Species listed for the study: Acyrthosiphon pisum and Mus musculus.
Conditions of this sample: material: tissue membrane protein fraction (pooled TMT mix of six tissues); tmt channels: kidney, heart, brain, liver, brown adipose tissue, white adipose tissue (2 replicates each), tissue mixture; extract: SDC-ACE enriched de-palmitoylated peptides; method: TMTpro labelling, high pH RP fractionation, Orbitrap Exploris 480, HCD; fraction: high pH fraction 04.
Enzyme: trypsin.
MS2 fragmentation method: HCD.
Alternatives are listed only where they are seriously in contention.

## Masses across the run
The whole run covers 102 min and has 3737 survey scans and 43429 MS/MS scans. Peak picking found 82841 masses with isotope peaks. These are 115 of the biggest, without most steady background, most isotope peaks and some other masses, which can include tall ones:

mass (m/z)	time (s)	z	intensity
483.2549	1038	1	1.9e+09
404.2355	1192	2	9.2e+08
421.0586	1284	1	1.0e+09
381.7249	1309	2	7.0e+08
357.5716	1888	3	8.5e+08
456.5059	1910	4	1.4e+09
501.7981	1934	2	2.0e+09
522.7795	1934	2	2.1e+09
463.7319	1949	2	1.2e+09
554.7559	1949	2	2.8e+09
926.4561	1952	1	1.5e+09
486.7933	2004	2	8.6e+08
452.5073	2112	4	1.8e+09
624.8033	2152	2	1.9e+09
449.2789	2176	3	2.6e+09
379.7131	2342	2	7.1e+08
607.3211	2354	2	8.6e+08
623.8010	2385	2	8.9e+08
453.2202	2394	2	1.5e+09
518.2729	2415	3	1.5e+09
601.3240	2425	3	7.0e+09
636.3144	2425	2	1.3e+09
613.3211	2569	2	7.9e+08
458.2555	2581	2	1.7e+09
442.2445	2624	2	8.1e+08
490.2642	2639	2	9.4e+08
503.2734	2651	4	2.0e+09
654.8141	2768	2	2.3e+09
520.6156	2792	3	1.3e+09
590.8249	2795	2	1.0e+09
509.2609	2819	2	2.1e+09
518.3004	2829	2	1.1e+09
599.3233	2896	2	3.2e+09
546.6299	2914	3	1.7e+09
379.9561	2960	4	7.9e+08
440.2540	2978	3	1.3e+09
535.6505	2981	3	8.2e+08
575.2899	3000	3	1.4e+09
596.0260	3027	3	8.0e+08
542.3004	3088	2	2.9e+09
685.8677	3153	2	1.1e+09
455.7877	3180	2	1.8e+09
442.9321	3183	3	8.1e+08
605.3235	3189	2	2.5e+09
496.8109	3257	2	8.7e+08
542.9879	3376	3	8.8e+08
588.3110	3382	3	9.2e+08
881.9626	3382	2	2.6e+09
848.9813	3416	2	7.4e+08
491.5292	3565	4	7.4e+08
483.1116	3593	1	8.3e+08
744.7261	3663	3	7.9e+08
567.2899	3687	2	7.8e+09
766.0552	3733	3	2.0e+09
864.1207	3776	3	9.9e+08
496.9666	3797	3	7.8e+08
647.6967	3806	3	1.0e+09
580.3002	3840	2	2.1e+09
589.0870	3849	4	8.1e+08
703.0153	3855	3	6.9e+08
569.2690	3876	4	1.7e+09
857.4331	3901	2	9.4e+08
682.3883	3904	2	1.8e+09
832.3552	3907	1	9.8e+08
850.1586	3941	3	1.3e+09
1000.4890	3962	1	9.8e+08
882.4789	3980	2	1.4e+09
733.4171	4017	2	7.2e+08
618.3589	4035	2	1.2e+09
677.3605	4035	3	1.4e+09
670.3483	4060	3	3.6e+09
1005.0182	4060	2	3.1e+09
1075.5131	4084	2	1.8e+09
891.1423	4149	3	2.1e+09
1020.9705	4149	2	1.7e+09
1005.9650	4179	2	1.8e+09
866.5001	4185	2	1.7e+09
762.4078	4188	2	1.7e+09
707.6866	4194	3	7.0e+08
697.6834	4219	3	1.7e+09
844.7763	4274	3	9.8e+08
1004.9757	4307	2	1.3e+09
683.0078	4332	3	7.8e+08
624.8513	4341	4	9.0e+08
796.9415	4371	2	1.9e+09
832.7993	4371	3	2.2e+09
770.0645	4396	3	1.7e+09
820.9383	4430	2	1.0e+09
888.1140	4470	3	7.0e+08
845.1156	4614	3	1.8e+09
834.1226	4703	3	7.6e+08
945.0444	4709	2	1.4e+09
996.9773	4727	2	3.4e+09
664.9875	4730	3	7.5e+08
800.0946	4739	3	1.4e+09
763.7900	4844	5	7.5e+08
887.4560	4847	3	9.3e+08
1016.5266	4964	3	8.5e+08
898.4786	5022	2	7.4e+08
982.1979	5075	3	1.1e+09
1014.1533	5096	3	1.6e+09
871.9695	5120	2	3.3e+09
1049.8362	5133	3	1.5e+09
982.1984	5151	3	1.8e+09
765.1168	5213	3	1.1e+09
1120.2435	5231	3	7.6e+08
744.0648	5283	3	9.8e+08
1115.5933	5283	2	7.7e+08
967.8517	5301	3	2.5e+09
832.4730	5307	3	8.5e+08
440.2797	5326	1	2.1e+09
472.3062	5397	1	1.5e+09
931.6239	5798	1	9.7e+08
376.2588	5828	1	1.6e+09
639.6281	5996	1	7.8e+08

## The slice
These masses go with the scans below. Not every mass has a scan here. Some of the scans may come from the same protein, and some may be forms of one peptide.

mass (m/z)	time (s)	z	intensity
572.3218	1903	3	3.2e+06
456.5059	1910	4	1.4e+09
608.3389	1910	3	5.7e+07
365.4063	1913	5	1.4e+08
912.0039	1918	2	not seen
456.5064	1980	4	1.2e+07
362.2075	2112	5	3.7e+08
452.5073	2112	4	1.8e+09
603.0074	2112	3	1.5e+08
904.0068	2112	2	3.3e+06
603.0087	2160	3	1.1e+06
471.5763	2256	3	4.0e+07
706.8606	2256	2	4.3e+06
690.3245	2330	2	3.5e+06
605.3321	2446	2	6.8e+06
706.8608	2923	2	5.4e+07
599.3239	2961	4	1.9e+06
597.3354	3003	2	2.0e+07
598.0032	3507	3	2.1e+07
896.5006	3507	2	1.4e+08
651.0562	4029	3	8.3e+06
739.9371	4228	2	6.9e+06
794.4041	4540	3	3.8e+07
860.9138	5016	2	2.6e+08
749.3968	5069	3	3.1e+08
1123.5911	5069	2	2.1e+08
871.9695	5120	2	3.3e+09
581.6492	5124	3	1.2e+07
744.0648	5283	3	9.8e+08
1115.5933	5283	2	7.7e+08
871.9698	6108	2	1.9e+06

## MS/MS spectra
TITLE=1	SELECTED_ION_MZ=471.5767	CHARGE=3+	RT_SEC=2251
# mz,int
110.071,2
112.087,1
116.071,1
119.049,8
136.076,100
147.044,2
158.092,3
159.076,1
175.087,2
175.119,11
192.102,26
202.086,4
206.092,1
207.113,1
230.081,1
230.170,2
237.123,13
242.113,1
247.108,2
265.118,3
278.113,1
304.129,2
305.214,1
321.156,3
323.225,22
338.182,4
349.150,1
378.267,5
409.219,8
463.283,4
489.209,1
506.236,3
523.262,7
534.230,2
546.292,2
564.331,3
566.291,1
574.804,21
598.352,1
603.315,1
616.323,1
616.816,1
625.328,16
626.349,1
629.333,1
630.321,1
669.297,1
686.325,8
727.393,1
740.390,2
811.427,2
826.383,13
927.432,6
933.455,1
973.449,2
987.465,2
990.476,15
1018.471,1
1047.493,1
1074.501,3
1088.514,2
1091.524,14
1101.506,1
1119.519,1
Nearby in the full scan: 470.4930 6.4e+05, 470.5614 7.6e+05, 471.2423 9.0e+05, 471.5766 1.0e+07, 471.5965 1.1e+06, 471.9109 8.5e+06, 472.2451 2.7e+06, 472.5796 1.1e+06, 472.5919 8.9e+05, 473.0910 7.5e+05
Ions assigned:
175.119 y1 +R
338.182 y2 +Y
409.219 y3 +A
523.262 y4 +N
686.325 y5 +Y
626.349 b3 +[+304.2071]-YTG
727.393 b4 +T
158.092 y1-NH3
321.156 y2-NH3
506.236 y4-NH3
669.297 y5-NH3
826.383 y7-H2O
927.432 y8-H2O
987.465 b6-NH3
598.352 a3
159.076 internal TG
237.123 internal TY-CO
247.108 internal TY-H2O
265.118 internal TY
278.113 internal YN
349.150 internal YNA
112.087 Imm-R-NH3
136.076 Imm-Y
305.214 tag ion
Rank 1: [+304.2071]-YTGTYNAYR
P(correct): 99%

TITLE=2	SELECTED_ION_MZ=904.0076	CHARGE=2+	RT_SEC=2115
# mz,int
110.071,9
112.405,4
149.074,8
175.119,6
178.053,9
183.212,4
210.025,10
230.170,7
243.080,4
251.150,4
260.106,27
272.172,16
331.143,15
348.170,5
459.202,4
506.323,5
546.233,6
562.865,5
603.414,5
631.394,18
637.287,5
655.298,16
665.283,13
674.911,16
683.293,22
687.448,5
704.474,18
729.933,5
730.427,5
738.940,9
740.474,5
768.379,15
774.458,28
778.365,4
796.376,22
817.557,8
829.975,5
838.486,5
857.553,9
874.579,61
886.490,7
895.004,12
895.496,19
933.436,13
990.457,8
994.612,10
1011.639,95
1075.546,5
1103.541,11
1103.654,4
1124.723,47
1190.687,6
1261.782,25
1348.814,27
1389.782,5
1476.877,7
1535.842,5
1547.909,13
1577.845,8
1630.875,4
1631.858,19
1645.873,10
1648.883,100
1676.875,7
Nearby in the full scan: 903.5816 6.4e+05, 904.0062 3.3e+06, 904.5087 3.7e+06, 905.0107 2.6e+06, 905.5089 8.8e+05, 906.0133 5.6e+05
Ions assigned:
175.119 y1 +R
272.172 y2 +P
704.474 y3 +K[+304.2071]
817.557 y4 +I
874.579 y5 +G
1011.639 y6 +H
506.323 y6 2+
1124.723 y7 +L
562.865 y7 2+
1261.782 y8 +H
631.394 y8 2+
1348.814 y9 +S
674.911 y9 2+
1476.877 y10 +Q
738.940 y10 2+
1547.909 y11 +A
774.458 y11 2+
838.486 y12 2+ +Q
260.106 b2 +MQ
331.143 b3 +A
459.202 b4 +Q
546.233 b5 +S
683.293 b6 +H
796.376 b7 +L
933.436 b8 +H
990.457 b9 +G
1103.541 b10 +I
1535.842 b11 +K[+304.2071]
687.448 y3-NH3
857.553 y5-NH3
994.612 y6-NH3
729.933 y10-H2O 2+
730.427 y10-NH3 2+
829.975 y12-NH3 2+
243.080 b2-NH3
665.283 b6-H2O
778.365 b7-H2O
655.298 a6
768.379 a7
1075.546 a10
895.004 precursor-H2O 2+
895.496 precursor-NH3 2+
251.150 internal HL
603.414 internal GIK[+304.2071]
740.474 internal HGIK[+304.2071]
110.071 Imm-H
Rank 1: MQAQSHLHGIK[+304.2071]PR
P(correct): 99%

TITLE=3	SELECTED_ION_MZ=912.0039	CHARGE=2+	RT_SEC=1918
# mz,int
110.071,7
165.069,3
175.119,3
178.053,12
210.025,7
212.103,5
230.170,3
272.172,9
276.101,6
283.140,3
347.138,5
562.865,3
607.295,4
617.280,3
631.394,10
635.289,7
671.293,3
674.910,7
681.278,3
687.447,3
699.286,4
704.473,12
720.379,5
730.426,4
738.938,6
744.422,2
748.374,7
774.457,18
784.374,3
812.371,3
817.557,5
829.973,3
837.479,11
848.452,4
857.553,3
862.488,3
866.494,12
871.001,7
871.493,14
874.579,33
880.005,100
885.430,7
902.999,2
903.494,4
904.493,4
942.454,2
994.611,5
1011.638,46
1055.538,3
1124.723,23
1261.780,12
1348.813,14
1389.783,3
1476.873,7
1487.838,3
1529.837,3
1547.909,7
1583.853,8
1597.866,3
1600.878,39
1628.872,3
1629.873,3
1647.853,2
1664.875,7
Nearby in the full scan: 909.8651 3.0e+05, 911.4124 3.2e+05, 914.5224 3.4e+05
Against scan 2, the neutral mass is about 15.99 Da heavier. Recurring here: scan 2's y8, y8 2+, y9, y9 2+, y10, y10 2+, y11 and y11 2+. Shifted by that mass: scan 2's b2 to 276.101, b3 to 347.138, b6 to 699.286, b7 to 812.371.
Ions assigned:
175.119 y1 +R
272.172 y2 +P
704.473 y3 +K[+304.2071]
817.557 y4 +I
874.579 y5 +G
1011.638 y6 +H
1124.723 y7 +L
562.865 y7 2+
1261.780 y8 +H
631.394 y8 2+
1348.813 y9 +S
674.910 y9 2+
1476.873 y10 +Q
738.938 y10 2+
1547.909 y11 +A
774.457 y11 2+
276.101 b2 +M[+15.9949]Q
347.138 b3 +A
699.286 b6 +QSH
812.371 b7 +L
687.447 y3-NH3
857.553 y5-NH3
994.611 y6-NH3
730.426 y10-NH3 2+
829.973 y12-NH3 2+
212.103 b2-CH4SO
283.140 b3-CH4SO
635.289 b6-CH4SO
681.278 b6-H2O
748.374 b7-CH4SO
885.430 b8-CH4SO
942.454 b9-CH4SO
1055.538 b10-CH4SO
1487.838 b11-CH4SO
671.293 a6
784.374 a7
880.005 precursor-CH4SO 2+
902.999 precursor-H2O 2+
903.494 precursor-NH3 2+
110.071 Imm-H
Rank 1: M[+15.9949]QAQSHLHGIK[+304.2071]PR
P(correct): 99%

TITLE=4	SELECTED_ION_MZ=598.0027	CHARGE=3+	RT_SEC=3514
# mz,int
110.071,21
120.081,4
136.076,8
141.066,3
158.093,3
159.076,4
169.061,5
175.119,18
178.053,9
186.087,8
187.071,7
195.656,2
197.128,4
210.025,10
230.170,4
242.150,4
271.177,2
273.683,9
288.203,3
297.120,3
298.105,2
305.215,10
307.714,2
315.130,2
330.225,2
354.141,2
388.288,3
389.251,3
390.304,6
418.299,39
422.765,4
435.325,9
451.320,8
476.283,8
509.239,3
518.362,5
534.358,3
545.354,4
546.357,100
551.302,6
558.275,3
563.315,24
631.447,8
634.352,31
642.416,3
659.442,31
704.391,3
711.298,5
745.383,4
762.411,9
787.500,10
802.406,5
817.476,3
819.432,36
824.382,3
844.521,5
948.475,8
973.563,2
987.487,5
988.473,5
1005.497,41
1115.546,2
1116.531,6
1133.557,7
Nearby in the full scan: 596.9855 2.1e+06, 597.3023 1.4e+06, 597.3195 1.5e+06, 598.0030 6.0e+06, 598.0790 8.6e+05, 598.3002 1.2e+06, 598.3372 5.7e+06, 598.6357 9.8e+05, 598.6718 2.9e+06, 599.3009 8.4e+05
Ions assigned:
175.119 y1 +R
288.203 y2 +I
389.251 y3 +T
476.283 y4 +S
563.315 y5 +S
634.352 y6 +A
762.411 y7 +Q
819.432 y8 +G
948.475 y9 +E
1005.497 y10 +G
1133.557 y11 +Q
418.299 b1 +[+304.2071]-L
546.357 b2 +Q
659.442 b3 +I
787.500 b4 +Q
844.521 b5 +G
973.563 b6 +E
158.093 y1-NH3
271.177 y2-NH3
745.383 y7-NH3
802.406 y8-NH3
987.487 y10-H2O
988.473 y10-NH3
1115.546 y11-H2O
1116.531 y11-NH3
558.275 y11-H2O 2+
642.416 b3-NH3
390.304 a1
518.362 a2
631.447 a3
141.066 internal AS-H2O
159.076 internal AS
169.061 internal GE-H2O
186.087 internal QG
187.071 internal GE
242.150 internal QI
297.120 internal QGE-H2O
315.130 internal QGE
305.215 tag ion
Rank 1: [+304.2071]-LQIQGEGQASSTIR
P(correct): 99%

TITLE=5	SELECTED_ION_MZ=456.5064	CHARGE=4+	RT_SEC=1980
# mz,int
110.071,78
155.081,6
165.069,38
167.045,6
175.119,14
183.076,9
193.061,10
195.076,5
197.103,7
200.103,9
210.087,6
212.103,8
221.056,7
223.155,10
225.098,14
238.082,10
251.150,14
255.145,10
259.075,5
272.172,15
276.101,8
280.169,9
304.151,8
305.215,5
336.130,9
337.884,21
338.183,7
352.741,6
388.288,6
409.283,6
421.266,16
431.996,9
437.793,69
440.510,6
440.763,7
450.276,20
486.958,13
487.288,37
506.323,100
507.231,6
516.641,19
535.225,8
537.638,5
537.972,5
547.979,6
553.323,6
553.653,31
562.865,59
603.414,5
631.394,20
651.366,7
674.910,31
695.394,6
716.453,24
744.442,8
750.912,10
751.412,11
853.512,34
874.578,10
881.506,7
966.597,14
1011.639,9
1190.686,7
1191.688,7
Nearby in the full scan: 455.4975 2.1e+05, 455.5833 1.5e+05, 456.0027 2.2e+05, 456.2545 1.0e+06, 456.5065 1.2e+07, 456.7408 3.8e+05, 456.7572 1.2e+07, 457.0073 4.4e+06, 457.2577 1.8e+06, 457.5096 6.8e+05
The same neutral mass as scan 3, in a different charge state. Recurring here: scan 3's b2, y1, y2, y5, y6, y7 2+, y8 2+ and y9 2+.
Ions assigned:
175.119 y1 +R
272.172 y2 +P
352.741 y3 2+ +K[+304.2071]
409.283 y4 2+ +I
874.578 y5 +G
437.793 y5 2+
1011.639 y6 +H
506.323 y6 2+
337.884 y6 3+
562.865 y7 2+ +L
631.394 y8 2+ +H
421.266 y8 3+
674.910 y9 2+ +S
450.276 y9 3+
516.641 y11 3+ +AQ
276.101 b2 +M[+15.9949]Q
255.145 y2-NH3
212.103 b2-CH4SO
259.075 b2-NH3
440.510 precursor-CH4SO 4+
197.103 internal SH-CO
200.103 internal QA
223.155 internal HL-CO
225.098 internal SH
251.150 internal HL
338.183 internal SHL
603.414 internal GIK[+304.2071]
110.071 Imm-H
305.215 tag ion
440.763 precursor-CH4SO 4+ iso1
Rank 1: M[+15.9949]QAQSHLHGIK[+304.2071]PR
P(correct): 99%

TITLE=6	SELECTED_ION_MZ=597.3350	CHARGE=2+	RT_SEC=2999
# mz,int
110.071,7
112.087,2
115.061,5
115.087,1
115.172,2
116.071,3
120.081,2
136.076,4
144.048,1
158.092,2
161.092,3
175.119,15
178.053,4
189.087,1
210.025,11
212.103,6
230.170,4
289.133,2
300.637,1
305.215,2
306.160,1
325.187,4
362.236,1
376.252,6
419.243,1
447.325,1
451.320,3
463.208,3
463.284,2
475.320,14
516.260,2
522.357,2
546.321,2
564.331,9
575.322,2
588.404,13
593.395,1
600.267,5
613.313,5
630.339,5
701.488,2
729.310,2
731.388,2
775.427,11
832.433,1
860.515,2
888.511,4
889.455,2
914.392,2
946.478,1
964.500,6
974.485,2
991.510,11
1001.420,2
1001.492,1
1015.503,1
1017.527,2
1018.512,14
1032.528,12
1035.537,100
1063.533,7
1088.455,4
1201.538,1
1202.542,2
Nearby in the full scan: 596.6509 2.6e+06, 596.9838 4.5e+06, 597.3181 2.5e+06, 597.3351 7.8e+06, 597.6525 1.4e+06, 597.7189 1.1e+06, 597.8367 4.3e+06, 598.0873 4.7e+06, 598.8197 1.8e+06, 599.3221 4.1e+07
Ions assigned:
175.119 y1 +R
306.160 y2 +M
419.243 y3 +L
630.339 y5 +PN
731.388 y6 +T
832.433 y7 +T
362.236 b1 +[+304.2071]-G
463.284 b2 +T
564.331 b3 +T
775.427 b5 +PN
888.511 b6 +L
158.092 y1-NH3
289.133 y2-NH3
516.260 y4-NH3
613.313 y5-NH3
546.321 b3-H2O
860.515 a6
112.087 Imm-R-NH3
305.215 tag ion
Rank 1: [+304.2071]-GTTPNLMR
P(correct): 99%

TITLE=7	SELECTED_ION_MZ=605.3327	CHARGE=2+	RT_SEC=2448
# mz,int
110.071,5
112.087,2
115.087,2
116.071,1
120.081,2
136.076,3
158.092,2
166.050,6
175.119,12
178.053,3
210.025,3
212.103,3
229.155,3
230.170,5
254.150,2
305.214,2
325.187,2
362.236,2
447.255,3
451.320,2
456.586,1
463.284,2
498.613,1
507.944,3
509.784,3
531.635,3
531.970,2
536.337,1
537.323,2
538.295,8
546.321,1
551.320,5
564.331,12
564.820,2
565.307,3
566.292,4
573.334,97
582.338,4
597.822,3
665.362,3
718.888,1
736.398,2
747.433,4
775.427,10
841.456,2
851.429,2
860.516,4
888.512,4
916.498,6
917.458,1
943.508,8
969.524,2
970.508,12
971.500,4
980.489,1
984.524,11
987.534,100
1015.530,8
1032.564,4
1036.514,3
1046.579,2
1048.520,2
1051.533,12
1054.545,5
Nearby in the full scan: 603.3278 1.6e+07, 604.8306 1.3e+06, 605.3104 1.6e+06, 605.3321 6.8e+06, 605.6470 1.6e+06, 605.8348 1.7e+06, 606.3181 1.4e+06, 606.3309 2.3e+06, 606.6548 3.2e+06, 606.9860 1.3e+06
Relative to scan 6, this peptide measures about 16.00 Da heavier. Shared peaks include scan 6's b1, b2, b3, b5, b6 and y1.
Ions assigned:
175.119 y1 +R
362.236 b1 +[+304.2071]-G
463.284 b2 +T
564.331 b3 +T
775.427 b5 +PN
888.512 b6 +L
158.092 y1-NH3
582.338 y5-CH4SO
546.321 b3-H2O
536.337 a3
747.433 a5
860.516 a6
573.334 precursor-CH4SO 2+
112.087 Imm-R-NH3
305.214 tag ion
Rank 1: [+304.2071]-GTTPNLM[+15.9949]R
P(correct): 90%

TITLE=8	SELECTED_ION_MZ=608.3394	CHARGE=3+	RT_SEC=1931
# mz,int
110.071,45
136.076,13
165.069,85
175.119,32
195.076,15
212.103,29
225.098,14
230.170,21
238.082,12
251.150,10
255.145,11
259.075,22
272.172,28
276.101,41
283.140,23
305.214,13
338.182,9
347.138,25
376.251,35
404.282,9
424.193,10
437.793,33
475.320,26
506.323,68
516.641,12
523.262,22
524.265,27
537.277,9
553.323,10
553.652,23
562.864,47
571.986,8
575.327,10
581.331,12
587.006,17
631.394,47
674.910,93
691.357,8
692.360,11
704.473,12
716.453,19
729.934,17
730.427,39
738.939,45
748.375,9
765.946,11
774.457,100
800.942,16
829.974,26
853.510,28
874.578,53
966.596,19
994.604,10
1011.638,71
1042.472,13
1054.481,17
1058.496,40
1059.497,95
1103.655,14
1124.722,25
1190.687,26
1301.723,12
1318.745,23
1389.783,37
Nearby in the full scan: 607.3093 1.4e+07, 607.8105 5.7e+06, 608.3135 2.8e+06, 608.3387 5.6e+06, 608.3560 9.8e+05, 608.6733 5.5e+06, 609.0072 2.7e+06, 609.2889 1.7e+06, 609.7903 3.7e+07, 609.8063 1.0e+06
Same neutral mass as scan 5, in a different charge state. Shared peaks include that scan's y5, y5 2+, y6, y6 2+, y7 2+, y8 2+, y9 2+ and y11 3+.
Ions assigned:
175.119 y1 +R
272.172 y2 +P
704.473 y3 +K[+304.2071]
874.578 y5 +GI
437.793 y5 2+
1011.638 y6 +H
506.323 y6 2+
1124.722 y7 +L
562.864 y7 2+
631.394 y8 2+ +H
674.910 y9 2+ +S
738.939 y10 2+ +Q
774.457 y11 2+ +A
516.641 y11 3+
276.101 b2 +M[+15.9949]Q
347.138 b3 +A
255.145 y2-NH3
994.604 y6-NH3
729.934 y10-H2O 2+
730.427 y10-NH3 2+
765.946 y11-NH3 2+
829.974 y12-NH3 2+
212.103 b2-CH4SO
259.075 b2-NH3
283.140 b3-CH4SO
748.375 b7-CH4SO
587.006 precursor-CH4SO 3+
225.098 internal SH
251.150 internal HL
338.182 internal SHL
424.193 internal AQSH
110.071 Imm-H
305.214 tag ion
Rank 1: M[+15.9949]QAQSHLHGIK[+304.2071]PR
P(correct): 99%

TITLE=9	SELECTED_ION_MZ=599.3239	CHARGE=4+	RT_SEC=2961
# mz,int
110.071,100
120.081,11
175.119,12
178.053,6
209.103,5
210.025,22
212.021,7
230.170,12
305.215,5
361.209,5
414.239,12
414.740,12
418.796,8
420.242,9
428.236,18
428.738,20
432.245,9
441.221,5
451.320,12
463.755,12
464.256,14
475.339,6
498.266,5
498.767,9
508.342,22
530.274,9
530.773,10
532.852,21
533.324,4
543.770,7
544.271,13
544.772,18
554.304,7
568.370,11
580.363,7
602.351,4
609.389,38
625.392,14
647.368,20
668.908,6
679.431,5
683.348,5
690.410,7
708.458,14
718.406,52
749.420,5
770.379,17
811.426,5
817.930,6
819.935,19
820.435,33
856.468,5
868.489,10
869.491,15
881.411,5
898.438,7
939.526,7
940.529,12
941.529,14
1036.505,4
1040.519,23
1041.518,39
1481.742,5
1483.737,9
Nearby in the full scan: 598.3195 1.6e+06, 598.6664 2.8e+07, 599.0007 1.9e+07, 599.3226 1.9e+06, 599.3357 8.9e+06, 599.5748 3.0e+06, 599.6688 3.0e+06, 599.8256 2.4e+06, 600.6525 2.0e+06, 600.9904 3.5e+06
Ions assigned:
175.119 y1 +R
441.221 y3 +HE
554.304 y4 +L
683.348 y5 +E
770.379 y6 +S
898.438 y7 +Q
418.796 b2 2+ +[+304.2071]-K[+304.2071]V
475.339 b3 2+ +L
532.852 b4 2+ +D
568.370 b5 2+ +A
625.392 b6 2+ +N
668.908 b7 2+ +S
856.468 b10 2+ +C[+57.0215]QS
881.411 y7-NH3
110.071 Imm-H
305.215 tag ion
Rank 1: [+304.2071]-K[+304.2071]VLDANSC[+57.0215]QSELHER
P(correct): 99%

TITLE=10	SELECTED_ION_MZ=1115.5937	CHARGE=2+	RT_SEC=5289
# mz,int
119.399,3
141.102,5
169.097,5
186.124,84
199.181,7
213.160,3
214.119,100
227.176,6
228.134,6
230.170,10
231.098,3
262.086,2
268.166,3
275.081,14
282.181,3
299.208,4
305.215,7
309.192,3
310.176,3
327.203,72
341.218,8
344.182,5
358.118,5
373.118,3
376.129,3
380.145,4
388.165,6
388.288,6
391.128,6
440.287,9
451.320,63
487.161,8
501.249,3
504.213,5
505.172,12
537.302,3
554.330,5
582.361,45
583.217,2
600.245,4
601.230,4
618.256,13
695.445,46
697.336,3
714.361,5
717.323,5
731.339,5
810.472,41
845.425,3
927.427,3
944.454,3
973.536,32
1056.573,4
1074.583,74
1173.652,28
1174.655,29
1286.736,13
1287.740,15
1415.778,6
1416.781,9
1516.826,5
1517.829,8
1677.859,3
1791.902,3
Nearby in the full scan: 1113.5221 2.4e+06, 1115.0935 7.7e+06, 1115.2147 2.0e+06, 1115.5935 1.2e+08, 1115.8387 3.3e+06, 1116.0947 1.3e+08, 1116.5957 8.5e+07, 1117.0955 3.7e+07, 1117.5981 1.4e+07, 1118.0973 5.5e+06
Ions assigned:
451.320 y1 +K[+304.2071]
582.361 y2 +M
695.445 y3 +L
810.472 y4 +D
973.536 y5 +Y
1074.583 y6 +T
1173.652 y7 +V
1286.736 y8 +L
1415.778 y9 +E
1516.826 y10 +T
214.119 b2 +NV
327.203 b3 +I
440.287 b4 +I
554.330 b5 +N
714.361 b6 +C[+57.0215]
944.454 b8 +TE
1056.573 y6-H2O
309.192 b3-H2O
310.176 b3-NH3
537.302 b5-NH3
697.336 b6-NH3
927.427 b8-NH3
186.124 a2
299.208 a3
199.181 internal II-CO
213.160 internal VI
227.176 internal II
228.134 internal IN
231.098 internal TE
262.086 internal C[+57.0215]T
275.081 internal NC[+57.0215]
341.218 internal IIN
344.182 internal TEL
358.118 internal NC[+57.0215]T-H2O
373.118 internal C[+57.0215]TE-H2O
376.129 internal NC[+57.0215]T
380.145 internal TYD
388.165 internal INC[+57.0215]
391.128 internal C[+57.0215]TE
501.249 internal IINC[+57.0215]
504.213 internal C[+57.0215]TEL
505.172 internal NC[+57.0215]TE
305.215 tag ion
1174.655 y7 iso1
1287.740 y8 iso1
1416.781 y9 iso1
1517.829 y10 iso1
Rank 1: NVIINC[+57.0215]TELVTYDLMK[+304.2071]
P(correct): 99%

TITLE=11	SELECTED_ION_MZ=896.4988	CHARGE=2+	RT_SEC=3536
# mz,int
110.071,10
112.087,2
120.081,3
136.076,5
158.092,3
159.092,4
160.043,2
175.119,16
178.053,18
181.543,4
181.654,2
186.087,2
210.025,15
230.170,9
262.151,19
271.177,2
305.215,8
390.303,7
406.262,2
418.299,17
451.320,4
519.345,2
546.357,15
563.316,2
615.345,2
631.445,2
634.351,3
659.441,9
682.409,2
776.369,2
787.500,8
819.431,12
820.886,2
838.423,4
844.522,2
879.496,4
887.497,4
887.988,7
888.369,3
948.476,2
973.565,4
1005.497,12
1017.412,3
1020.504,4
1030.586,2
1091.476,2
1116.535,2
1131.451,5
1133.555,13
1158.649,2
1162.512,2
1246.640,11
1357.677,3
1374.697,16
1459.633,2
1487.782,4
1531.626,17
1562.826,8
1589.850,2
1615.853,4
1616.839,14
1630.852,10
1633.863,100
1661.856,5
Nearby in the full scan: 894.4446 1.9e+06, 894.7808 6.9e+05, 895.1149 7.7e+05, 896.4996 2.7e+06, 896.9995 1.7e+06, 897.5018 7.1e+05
Same neutral mass as scan 4, at another charge and at about the same time. Shared peaks include scan 4's b6, y1, y5, y6, y8, y9, y10 and y11.
Ions assigned:
175.119 y1 +R
563.316 y5
634.351 y6 +A
819.431 y8 +GQ
948.476 y9 +E
1005.497 y10 +G
1133.555 y11 +Q
1246.640 y12 +I
1374.697 y13 +Q
418.299 b1 +[+304.2071]-L
546.357 b2 +Q
659.441 b3 +I
787.500 b4 +Q
844.522 b5 +G
973.565 b6 +E
1030.586 b7 +G
1158.649 b8 +Q
158.092 y1-NH3
271.177 y2-NH3
1116.535 y11-NH3
1357.677 y13-NH3
390.303 a1
631.445 a3
887.497 precursor-H2O 2+
887.988 precursor-NH3 2+
112.087 Imm-R-NH3
305.215 tag ion
Rank 1: [+304.2071]-LQIQGEGQASSTIR
P(correct): 99%

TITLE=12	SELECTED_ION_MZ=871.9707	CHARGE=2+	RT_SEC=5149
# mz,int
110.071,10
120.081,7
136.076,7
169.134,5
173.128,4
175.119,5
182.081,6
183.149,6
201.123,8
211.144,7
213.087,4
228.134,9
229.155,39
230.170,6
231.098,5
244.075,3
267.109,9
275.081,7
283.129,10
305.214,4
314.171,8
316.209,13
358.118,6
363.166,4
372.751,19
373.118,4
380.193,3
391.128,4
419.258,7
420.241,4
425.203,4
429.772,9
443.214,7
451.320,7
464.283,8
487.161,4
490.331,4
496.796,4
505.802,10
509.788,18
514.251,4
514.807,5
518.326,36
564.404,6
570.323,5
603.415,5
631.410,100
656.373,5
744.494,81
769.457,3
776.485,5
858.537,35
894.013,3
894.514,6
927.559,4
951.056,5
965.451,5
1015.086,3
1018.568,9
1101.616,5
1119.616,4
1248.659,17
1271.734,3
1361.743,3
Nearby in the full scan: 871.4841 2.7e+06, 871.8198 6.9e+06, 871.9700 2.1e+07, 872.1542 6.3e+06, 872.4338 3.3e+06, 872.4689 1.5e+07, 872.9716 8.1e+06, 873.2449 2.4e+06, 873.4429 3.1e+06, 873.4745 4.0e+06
Ions assigned:
182.081 y1 +Y
283.129 y2 +T
419.258 b1 +[+304.2071]-N
518.326 b2 +V
631.410 b3 +I
744.494 b4 +I
858.537 b5 +N
1018.568 b6 +C[+57.0215]
1119.616 b7 +T
1248.659 b8 +E
1361.743 b9 +L
490.331 a2
603.415 a3
173.128 internal VT-CO
201.123 internal VT
213.087 internal TE-H2O
228.134 internal IN
231.098 internal TE
275.081 internal NC[+57.0215]
373.118 internal C[+57.0215]TE-H2O
391.128 internal C[+57.0215]TE
136.076 Imm-Y
305.214 tag ion
Rank 1: [+304.2071]-NVIINC[+57.0215]TELVTY
P(correct): 99%

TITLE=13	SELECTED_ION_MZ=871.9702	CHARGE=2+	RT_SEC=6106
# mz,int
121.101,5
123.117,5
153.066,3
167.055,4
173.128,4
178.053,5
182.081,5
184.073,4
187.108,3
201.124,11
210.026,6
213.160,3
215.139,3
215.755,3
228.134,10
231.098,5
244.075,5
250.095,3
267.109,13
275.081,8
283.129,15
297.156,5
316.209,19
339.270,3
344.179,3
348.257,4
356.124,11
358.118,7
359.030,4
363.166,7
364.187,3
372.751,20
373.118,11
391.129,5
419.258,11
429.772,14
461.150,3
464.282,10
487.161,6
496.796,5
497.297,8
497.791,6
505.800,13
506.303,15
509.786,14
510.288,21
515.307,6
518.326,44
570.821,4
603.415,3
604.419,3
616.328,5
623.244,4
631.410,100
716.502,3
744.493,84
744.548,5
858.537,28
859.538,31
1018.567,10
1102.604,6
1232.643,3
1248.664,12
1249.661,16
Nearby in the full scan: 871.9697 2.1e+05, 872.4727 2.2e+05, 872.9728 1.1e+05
Same precursor as scan 12, but 16 min later. Shared peaks include scan 12's b2, b3, b4, b5, b6, b8, y1 and y2.
Ions assigned:
182.081 y1 +Y
283.129 y2 +T
419.258 b1 +[+304.2071]-N
518.326 b2 +V
631.410 b3 +I
744.493 b4 +I
858.537 b5 +N
1018.567 b6 +C[+57.0215]
1248.664 b8 +TE
364.187 y3-H2O
603.415 a3
716.502 a4
173.128 internal VT-CO
201.124 internal VT
213.160 internal VI
228.134 internal IN
231.098 internal TE
275.081 internal NC[+57.0215]
344.179 internal TEL
373.118 internal C[+57.0215]TE-H2O
391.129 internal C[+57.0215]TE
1249.661 b8 iso1
Rank 1: [+304.2071]-NVIINC[+57.0215]TELVTY
P(correct): 99%

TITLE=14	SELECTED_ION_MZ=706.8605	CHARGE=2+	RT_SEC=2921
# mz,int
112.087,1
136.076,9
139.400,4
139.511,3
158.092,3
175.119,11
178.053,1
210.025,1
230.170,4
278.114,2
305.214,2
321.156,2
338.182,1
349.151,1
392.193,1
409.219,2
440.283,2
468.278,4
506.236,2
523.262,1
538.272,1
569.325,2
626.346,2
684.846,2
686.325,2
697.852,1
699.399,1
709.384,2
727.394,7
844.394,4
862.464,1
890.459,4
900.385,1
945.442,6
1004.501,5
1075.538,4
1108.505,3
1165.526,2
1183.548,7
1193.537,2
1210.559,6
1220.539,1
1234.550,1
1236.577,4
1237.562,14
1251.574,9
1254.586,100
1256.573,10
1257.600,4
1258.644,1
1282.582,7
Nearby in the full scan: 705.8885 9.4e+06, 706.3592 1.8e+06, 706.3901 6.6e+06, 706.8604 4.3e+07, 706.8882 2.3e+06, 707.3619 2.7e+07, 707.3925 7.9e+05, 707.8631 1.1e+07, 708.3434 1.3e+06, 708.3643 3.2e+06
The same neutral mass as scan 1, at another charge, but 11 min later. Recurring here: scan 1's b3, b4, y1, y2, y3, y4 and y5.
Ions assigned:
175.119 y1 +R
338.182 y2 +Y
409.219 y3 +A
523.262 y4 +N
686.325 y5 +Y
844.394 y7 +GT
945.442 y8 +T
468.278 b1 +[+304.2071]-Y
569.325 b2 +T
626.346 b3 +G
727.394 b4 +T
890.459 b5 +Y
1004.501 b6 +N
1075.538 b7 +A
158.092 y1-NH3
321.156 y2-NH3
392.193 y3-NH3
506.236 y4-NH3
709.384 b4-H2O
440.283 a1
699.399 a4
862.464 a5
697.852 precursor-H2O 2+
349.151 internal YNA
112.087 Imm-R-NH3
136.076 Imm-Y
305.214 tag ion
Rank 1: [+304.2071]-YTGTYNAYR
P(correct): 99%

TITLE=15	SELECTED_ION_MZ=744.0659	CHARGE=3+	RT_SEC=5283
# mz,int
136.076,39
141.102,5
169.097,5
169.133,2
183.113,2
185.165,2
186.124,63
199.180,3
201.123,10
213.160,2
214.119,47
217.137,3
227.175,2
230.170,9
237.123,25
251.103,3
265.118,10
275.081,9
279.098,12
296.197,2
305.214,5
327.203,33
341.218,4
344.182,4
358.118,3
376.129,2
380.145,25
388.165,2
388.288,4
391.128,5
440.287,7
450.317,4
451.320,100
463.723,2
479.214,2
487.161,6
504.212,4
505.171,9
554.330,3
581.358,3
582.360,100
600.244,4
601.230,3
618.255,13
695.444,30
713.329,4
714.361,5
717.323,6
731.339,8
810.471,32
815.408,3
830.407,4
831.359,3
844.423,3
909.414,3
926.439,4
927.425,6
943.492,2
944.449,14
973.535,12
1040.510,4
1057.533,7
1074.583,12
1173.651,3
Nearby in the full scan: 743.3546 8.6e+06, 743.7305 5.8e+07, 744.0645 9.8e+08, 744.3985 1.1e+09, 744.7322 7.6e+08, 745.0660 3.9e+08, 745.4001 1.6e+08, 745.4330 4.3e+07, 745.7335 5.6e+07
The same neutral mass as scan 10, in a different charge state and at about the same time. Shared peaks include that scan's b8, y1, y2, y3, y4, y5, y6 and y7.
Ions assigned:
451.320 y1 +K[+304.2071]
582.360 y2 +M
695.444 y3 +L
810.471 y4 +D
973.535 y5 +Y
1074.583 y6 +T
1173.651 y7 +V
214.119 b2 +NV
327.203 b3 +I
440.287 b4 +I
554.330 b5 +N
714.361 b6 +C[+57.0215]
815.408 b7 +T
944.449 b8 +E
1057.533 b9 +L
943.492 y13-H2O 2+
926.439 b8-H2O
927.425 b8-NH3
1040.510 b9-NH3
186.124 a2
183.113 internal VT-H2O
185.165 internal VI-CO
199.180 internal II-CO
201.123 internal VT
213.160 internal VI
227.175 internal II
237.123 internal TY-CO
251.103 internal YD-CO
265.118 internal TY
275.081 internal NC[+57.0215]
279.098 internal YD
341.218 internal IIN
344.182 internal TEL
358.118 internal NC[+57.0215]T-H2O
376.129 internal NC[+57.0215]T
380.145 internal TYD
388.165 internal INC[+57.0215]
391.128 internal C[+57.0215]TE
479.214 internal VTYD
504.212 internal C[+57.0215]TEL
505.171 internal NC[+57.0215]TE
136.076 Imm-Y
305.214 tag ion
Rank 1: NVIINC[+57.0215]TELVTYDLMK[+304.2071]
P(correct): 99%

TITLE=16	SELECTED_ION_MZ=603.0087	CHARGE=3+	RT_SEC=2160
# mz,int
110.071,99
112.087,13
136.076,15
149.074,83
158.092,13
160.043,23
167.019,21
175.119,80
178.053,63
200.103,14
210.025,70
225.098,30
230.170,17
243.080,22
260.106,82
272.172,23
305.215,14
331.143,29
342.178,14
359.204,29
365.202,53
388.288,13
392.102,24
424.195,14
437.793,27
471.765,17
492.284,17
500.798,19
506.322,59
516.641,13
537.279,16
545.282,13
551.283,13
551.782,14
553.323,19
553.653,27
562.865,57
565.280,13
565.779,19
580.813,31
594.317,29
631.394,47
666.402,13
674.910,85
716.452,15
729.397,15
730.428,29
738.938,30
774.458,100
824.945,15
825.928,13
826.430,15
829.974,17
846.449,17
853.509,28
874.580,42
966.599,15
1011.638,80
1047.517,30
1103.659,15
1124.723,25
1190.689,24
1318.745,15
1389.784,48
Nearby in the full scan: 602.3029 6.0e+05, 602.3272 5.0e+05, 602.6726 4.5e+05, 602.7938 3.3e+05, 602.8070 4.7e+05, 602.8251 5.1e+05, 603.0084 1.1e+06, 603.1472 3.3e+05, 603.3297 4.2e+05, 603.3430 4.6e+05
Same neutral mass as scan 2, at another charge. Recurring here: that scan's y6, y6 2+, y7, y7 2+, y8 2+, y9 2+, y10 2+ and y11 2+.
Ions assigned:
175.119 y1 +R
272.172 y2 +P
874.580 y5 +GIK[+304.2071]
437.793 y5 2+
1011.638 y6 +H
506.322 y6 2+
1124.723 y7 +L
562.865 y7 2+
631.394 y8 2+ +H
674.910 y9 2+ +S
738.938 y10 2+ +Q
774.458 y11 2+ +A
516.641 y11 3+
260.106 b2 +MQ
331.143 b3 +A
158.092 y1-NH3
666.402 y9-NH3 2+
730.428 y10-NH3 2+
829.974 y12-NH3 2+
243.080 b2-NH3
200.103 internal QA
225.098 internal SH
424.195 internal AQSH
110.071 Imm-H
112.087 Imm-R-NH3
305.215 tag ion
Rank 1: MQAQSHLHGIK[+304.2071]PR
P(correct): 99%

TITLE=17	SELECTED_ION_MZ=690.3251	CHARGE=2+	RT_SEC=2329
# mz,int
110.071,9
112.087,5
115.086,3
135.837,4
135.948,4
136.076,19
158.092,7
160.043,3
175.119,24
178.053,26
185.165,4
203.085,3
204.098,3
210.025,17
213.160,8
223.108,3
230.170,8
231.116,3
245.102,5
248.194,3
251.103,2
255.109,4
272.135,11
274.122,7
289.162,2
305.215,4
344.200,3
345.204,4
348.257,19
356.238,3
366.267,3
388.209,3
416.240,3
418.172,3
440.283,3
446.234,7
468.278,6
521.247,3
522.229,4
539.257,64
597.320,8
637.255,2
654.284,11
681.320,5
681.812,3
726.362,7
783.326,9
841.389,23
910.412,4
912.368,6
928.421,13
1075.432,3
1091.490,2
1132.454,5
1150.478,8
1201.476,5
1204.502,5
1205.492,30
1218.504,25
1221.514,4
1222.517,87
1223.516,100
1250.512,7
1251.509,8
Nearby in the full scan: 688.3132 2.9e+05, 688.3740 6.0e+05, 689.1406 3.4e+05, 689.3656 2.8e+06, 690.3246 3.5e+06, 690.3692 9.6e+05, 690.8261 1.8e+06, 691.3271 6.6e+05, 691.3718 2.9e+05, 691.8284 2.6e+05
Ions assigned:
175.119 y1 +R
289.162 y2 +N
539.257 y4 +SY
654.284 y5 +D
783.326 y6 +E
912.368 y7 +E
468.278 b1 +[+304.2071]-Y
597.320 b2 +E
726.362 b3 +E
841.389 b4 +D
928.421 b5 +S
1091.490 b6 +Y
158.092 y1-NH3
272.135 y2-NH3
521.247 y4-H2O
522.229 y4-NH3
637.255 y5-NH3
910.412 b5-H2O
440.283 a1
681.320 precursor-H2O 2+
681.812 precursor-NH3 2+
112.087 Imm-R-NH3
136.076 Imm-Y
305.215 tag ion
Rank 1: [+304.2071]-YEEDSYNR
P(correct): 99%

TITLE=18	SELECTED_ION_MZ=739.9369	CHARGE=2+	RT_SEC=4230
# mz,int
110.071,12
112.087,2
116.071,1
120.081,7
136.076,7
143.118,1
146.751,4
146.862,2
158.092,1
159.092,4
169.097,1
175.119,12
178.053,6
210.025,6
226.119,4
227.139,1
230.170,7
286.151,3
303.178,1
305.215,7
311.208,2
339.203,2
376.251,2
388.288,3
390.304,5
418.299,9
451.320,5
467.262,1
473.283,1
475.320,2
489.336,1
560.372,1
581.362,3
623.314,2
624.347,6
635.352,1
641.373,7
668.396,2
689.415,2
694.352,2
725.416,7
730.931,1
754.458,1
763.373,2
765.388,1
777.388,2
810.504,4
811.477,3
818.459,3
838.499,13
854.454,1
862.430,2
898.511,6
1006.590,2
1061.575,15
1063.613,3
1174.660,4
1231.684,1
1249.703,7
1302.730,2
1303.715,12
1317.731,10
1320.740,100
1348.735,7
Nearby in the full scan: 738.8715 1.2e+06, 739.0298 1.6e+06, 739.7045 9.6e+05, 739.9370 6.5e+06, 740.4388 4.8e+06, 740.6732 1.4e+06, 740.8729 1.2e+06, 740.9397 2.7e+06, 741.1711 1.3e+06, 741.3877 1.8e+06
Ions assigned:
175.119 y1 +R
303.178 y2 +Q
473.283 y4 +GI
641.373 y6 +PA
754.458 y7 +L
811.477 y8 +G
898.511 y9 +S
1061.575 y10 +Y
418.299 b1 +[+304.2071]-L
581.362 b2 +Y
668.396 b3 +S
725.416 b4 +G
838.499 b5 +L
1006.590 b7 +PA
1063.613 b8 +G
158.092 y1-NH3
286.151 y2-NH3
624.347 y6-NH3
390.304 a1
810.504 a5
730.931 precursor-H2O 2+
226.119 internal PAG
339.203 internal GLPA
467.262 internal PAGIQ
112.087 Imm-R-NH3
136.076 Imm-Y
305.215 tag ion
Rank 1: [+304.2071]-LYSGLPAGIQR
P(correct): 99%

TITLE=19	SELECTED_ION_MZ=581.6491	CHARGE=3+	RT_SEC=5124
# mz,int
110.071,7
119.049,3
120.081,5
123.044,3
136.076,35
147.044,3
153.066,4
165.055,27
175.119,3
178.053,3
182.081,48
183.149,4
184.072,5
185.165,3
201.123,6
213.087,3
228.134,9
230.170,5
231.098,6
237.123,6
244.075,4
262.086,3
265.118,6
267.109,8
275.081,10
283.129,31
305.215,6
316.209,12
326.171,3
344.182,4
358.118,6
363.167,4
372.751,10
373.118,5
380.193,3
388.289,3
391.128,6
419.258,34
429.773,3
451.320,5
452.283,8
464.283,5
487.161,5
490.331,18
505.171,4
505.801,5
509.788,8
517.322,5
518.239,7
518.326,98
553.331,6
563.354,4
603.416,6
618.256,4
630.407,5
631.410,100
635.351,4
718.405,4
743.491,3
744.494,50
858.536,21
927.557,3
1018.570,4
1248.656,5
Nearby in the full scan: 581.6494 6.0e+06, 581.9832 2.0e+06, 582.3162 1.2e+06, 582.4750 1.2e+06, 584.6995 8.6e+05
The same neutral mass as scan 13, at another charge, but 16 min earlier. Recurring here: scan 13's b2, b3, b4, b5, b6, b8, y1 and y2.
Ions assigned:
182.081 y1 +Y
283.129 y2 +T
419.258 b1 +[+304.2071]-N
518.326 b2 +V
631.410 b3 +I
744.494 b4 +I
858.536 b5 +N
1018.570 b6 +C[+57.0215]
1248.656 b8 +TE
265.118 y2-H2O
490.331 a2
603.416 a3
201.123 internal VT
213.087 internal TE-H2O
228.134 internal IN
231.098 internal TE
244.075 internal C[+57.0215]T-H2O
262.086 internal C[+57.0215]T
275.081 internal NC[+57.0215]
326.171 internal TEL-H2O
344.182 internal TEL
373.118 internal C[+57.0215]TE-H2O
391.128 internal C[+57.0215]TE
505.171 internal NC[+57.0215]TE
136.076 Imm-Y
305.215 tag ion
Rank 1: [+304.2071]-NVIINC[+57.0215]TELVTY
P(correct): 99%

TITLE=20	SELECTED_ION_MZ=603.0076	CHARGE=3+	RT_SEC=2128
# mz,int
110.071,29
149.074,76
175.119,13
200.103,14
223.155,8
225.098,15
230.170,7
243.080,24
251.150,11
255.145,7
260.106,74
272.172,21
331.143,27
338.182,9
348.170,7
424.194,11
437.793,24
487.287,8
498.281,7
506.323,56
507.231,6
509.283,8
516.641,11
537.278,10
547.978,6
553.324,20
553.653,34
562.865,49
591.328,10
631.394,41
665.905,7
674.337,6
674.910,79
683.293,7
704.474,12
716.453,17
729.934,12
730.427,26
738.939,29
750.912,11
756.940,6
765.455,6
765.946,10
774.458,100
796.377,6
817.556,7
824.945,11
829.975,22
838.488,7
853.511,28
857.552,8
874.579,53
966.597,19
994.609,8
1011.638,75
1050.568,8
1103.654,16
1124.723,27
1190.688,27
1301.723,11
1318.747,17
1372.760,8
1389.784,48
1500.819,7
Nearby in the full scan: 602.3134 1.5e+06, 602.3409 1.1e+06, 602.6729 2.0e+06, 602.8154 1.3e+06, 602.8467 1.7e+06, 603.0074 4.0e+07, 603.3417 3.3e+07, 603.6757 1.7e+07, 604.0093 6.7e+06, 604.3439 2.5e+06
Same neutral mass as scan 2, in a different charge state and at about the same time. The peaks in common include that scan's y6 2+, y7, y7 2+, y8 2+, y9 2+, y10 2+, y11 2+ and y12 2+.
Ions assigned:
175.119 y1 +R
272.172 y2 +P
704.474 y3 +K[+304.2071]
817.556 y4 +I
874.579 y5 +G
437.793 y5 2+
1011.638 y6 +H
506.323 y6 2+
1124.723 y7 +L
562.865 y7 2+
631.394 y8 2+ +H
674.910 y9 2+ +S
738.939 y10 2+ +Q
774.458 y11 2+ +A
516.641 y11 3+
838.488 y12 2+ +Q
260.106 b2 +MQ
331.143 b3 +A
683.293 b6 +QSH
796.377 b7 +L
255.145 y2-NH3
857.552 y5-NH3
994.609 y6-NH3
665.905 y9-H2O 2+
729.934 y10-H2O 2+
730.427 y10-NH3 2+
765.455 y11-H2O 2+
765.946 y11-NH3 2+
829.975 y12-NH3 2+
243.080 b2-NH3
200.103 internal QA
223.155 internal HL-CO
225.098 internal SH
251.150 internal HL
338.182 internal SHL
424.194 internal AQSH
110.071 Imm-H
Rank 1: MQAQSHLHGIK[+304.2071]PR
P(correct): 99%

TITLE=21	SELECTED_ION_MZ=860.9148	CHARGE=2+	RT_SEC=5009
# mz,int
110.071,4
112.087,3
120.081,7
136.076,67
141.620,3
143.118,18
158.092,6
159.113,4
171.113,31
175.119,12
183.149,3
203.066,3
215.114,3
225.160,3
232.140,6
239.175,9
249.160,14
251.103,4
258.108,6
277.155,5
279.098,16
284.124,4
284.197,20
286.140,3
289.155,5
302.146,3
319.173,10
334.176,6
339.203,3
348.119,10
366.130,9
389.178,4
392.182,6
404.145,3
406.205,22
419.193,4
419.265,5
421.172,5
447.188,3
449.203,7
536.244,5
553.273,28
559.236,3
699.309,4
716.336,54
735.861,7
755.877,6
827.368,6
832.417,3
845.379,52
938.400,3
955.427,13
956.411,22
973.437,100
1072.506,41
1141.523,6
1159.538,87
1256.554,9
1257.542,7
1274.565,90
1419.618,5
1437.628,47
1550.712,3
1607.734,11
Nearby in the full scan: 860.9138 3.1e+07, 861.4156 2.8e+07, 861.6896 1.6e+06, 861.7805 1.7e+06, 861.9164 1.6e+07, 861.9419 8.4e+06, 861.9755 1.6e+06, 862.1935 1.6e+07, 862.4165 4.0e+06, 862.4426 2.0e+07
Ions assigned:
175.119 y1 +R
232.140 y2 +G
319.173 y3 +S
406.205 y4 +S
553.273 y5 +F
716.336 y6 +Y
845.379 y7 +E
973.437 y8 +Q
1072.506 y9 +V
1159.538 y10 +S
1274.565 y11 +D
1437.628 y12 +Y
1550.712 y13 +L
1607.734 y14 +G
171.113 b2 +IG
284.197 b3 +L
158.092 y1-NH3
215.114 y2-NH3
302.146 y3-NH3
389.178 y4-NH3
536.244 y5-NH3
699.309 y6-NH3
827.368 y7-H2O
955.427 y8-H2O
956.411 y8-NH3
1141.523 y10-H2O
1256.554 y11-H2O
1257.542 y11-NH3
1419.618 y12-H2O
143.118 a2
203.066 internal DS
249.160 internal LY-CO
251.103 internal YD-CO
258.108 internal QE
277.155 internal LY
279.098 internal YD
334.176 internal GLY
348.119 internal YDS-H2O
366.130 internal YDS
392.182 internal LYD
421.172 internal QEY
449.203 internal GLYD
112.087 Imm-R-NH3
120.081 Imm-F
136.076 Imm-Y
Rank 1: IGLYDSVQEYFSSGR
P(correct): 99%

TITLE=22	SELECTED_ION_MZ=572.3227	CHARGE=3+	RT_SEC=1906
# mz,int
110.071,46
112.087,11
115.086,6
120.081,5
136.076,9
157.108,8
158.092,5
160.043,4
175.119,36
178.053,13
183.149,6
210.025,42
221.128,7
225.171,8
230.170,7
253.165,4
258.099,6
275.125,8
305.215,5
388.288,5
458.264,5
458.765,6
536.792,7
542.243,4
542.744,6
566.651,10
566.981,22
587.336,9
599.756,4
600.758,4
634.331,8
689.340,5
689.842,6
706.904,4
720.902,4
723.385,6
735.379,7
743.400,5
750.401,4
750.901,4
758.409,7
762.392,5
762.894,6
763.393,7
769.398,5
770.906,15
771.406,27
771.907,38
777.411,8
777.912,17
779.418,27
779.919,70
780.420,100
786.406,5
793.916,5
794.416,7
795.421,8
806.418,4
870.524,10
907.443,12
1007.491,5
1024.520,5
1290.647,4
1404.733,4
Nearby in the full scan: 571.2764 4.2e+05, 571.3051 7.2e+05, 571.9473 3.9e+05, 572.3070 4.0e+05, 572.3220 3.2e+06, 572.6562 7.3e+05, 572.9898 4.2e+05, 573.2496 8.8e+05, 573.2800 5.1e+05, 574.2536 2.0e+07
Ions assigned:
175.119 y1 +R
723.385 y10 2+
634.331 b5
735.379 b6 +T
806.418 b7 +A
1007.491 b9 +SN
157.108 y1-H2O
158.092 y1-NH3
253.165 b2-NH3
566.651 precursor-NH3 3+
112.087 Imm-R-NH3
136.076 Imm-Y
305.215 tag ion
Rank 1: RLSYNTASNK[+304.2071]TR
P(correct): 85%
Runners-up: other 15%

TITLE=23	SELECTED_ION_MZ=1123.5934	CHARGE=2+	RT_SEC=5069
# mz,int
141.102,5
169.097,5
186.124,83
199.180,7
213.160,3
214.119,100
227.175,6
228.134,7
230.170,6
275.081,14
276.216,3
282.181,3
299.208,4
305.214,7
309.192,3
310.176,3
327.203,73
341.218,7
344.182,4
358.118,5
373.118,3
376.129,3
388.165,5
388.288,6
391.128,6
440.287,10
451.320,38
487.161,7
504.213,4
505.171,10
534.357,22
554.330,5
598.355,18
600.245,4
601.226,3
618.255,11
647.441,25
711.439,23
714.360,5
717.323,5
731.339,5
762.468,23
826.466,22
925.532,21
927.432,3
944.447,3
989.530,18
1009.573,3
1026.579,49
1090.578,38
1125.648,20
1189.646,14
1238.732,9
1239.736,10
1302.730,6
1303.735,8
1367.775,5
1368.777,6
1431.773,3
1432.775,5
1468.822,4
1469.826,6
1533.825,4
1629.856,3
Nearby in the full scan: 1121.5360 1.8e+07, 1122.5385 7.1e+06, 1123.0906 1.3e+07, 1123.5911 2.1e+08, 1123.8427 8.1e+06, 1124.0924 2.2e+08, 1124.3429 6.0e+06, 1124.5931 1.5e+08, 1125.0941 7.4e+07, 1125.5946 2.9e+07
Against scan 15, the neutral mass is about 16.00 Da heavier. Shared peaks include scan 15's b2, b3, b4, b5, b6, b8 and y1. Shifted by that mass: scan 15's y2 to 598.355, y3 to 711.439, y4 to 826.466, y5 to 989.530, y6 to 1090.578.
Ions assigned:
451.320 y1 +K[+304.2071]
598.355 y2 +M[+15.9949]
711.439 y3 +L
826.466 y4 +D
989.530 y5 +Y
1090.578 y6 +T
1189.646 y7 +V
1302.730 y8 +L
1431.773 y9 +E
214.119 b2 +NV
327.203 b3 +I
440.287 b4 +I
554.330 b5 +N
714.360 b6 +C[+57.0215]
944.447 b8 +TE
534.357 y2-CH4SO
647.441 y3-CH4SO
762.468 y4-CH4SO
925.532 y5-CH4SO
1026.579 y6-CH4SO
1125.648 y7-CH4SO
1238.732 y8-CH4SO
1367.775 y9-CH4SO
1468.822 y10-CH4SO
309.192 b3-H2O
310.176 b3-NH3
927.432 b8-NH3
186.124 a2
299.208 a3
199.180 internal II-CO
213.160 internal VI
227.175 internal II
228.134 internal IN
275.081 internal NC[+57.0215]
341.218 internal IIN
344.182 internal TEL
358.118 internal NC[+57.0215]T-H2O
373.118 internal C[+57.0215]TE-H2O
376.129 internal NC[+57.0215]T
388.165 internal INC[+57.0215]
391.128 internal C[+57.0215]TE
504.213 internal C[+57.0215]TEL
505.171 internal NC[+57.0215]TE
305.214 tag ion
1239.736 y8-CH4SO iso1
1303.735 y8 iso1
1368.777 y9-CH4SO iso1
1432.775 y9 iso1
1469.826 y10-CH4SO iso1
Rank 1: NVIINC[+57.0215]TELVTYDLM[+15.9949]K[+304.2071]
P(correct): 99%

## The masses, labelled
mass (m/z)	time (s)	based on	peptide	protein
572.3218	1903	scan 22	RLSYNTASNK[+304.2071]TR	Rpl34
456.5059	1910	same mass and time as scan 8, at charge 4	M[+15.9949]QAQSHLHGIK[+304.2071]PR	Ucp1
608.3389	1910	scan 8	M[+15.9949]QAQSHLHGIK[+304.2071]PR	Ucp1
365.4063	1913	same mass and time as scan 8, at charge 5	M[+15.9949]QAQSHLHGIK[+304.2071]PR	Ucp1
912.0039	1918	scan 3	M[+15.9949]QAQSHLHGIK[+304.2071]PR	Ucp1
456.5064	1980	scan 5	M[+15.9949]QAQSHLHGIK[+304.2071]PR	Ucp1
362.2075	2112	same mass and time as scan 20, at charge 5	MQAQSHLHGIK[+304.2071]PR	Ucp1
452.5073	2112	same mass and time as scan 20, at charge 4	MQAQSHLHGIK[+304.2071]PR	Ucp1
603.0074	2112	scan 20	MQAQSHLHGIK[+304.2071]PR	Ucp1
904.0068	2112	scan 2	MQAQSHLHGIK[+304.2071]PR	Ucp1
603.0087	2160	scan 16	MQAQSHLHGIK[+304.2071]PR	Ucp1
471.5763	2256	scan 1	[+304.2071]-YTGTYNAYR	Ucp1
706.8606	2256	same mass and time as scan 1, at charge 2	[+304.2071]-YTGTYNAYR	Ucp1
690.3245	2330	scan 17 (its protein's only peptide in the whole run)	[+304.2071]-YEEDSYNR	Fdps (rests on one peptide)
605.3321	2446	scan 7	[+304.2071]-GTTPNLM[+15.9949]R	Ucp1
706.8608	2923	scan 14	[+304.2071]-YTGTYNAYR	Ucp1
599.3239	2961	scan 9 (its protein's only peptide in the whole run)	[+304.2071]-K[+304.2071]VLDANSC[+57.0215]QSELHER	Mark2 (rests on one peptide)
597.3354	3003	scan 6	[+304.2071]-GTTPNLMR	Ucp1
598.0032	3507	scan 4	[+304.2071]-LQIQGEGQASSTIR	Ucp1
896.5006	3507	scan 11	[+304.2071]-LQIQGEGQASSTIR	Ucp1
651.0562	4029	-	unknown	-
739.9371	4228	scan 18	[+304.2071]-LYSGLPAGIQR	Ucp1
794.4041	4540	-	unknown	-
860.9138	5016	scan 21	IGLYDSVQEYFSSGR	Ucp1
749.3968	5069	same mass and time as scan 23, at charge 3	NVIINC[+57.0215]TELVTYDLM[+15.9949]K[+304.2071]	Ucp1
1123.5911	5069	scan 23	NVIINC[+57.0215]TELVTYDLM[+15.9949]K[+304.2071]	Ucp1
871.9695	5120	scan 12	[+304.2071]-NVIINC[+57.0215]TELVTY	Ucp1
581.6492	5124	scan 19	[+304.2071]-NVIINC[+57.0215]TELVTY	Ucp1
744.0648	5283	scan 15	NVIINC[+57.0215]TELVTYDLMK[+304.2071]	Ucp1
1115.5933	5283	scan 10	NVIINC[+57.0215]TELVTYDLMK[+304.2071]	Ucp1
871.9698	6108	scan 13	[+304.2071]-NVIINC[+57.0215]TELVTY	Ucp1

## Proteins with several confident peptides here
- Scans 1, 2, 3, 4, 5, 6, 7, 8, 10, 11, 12, 13, 14, 15, 16, 18, 19, 20, 21 and 23: 8 peptides of Mitochondrial brown fat uncoupling protein 1 (Ucp1, P12242). These scans cover residues 41-54, 74-84, 93-107, 141-162 and 176-199 of its 307 residues.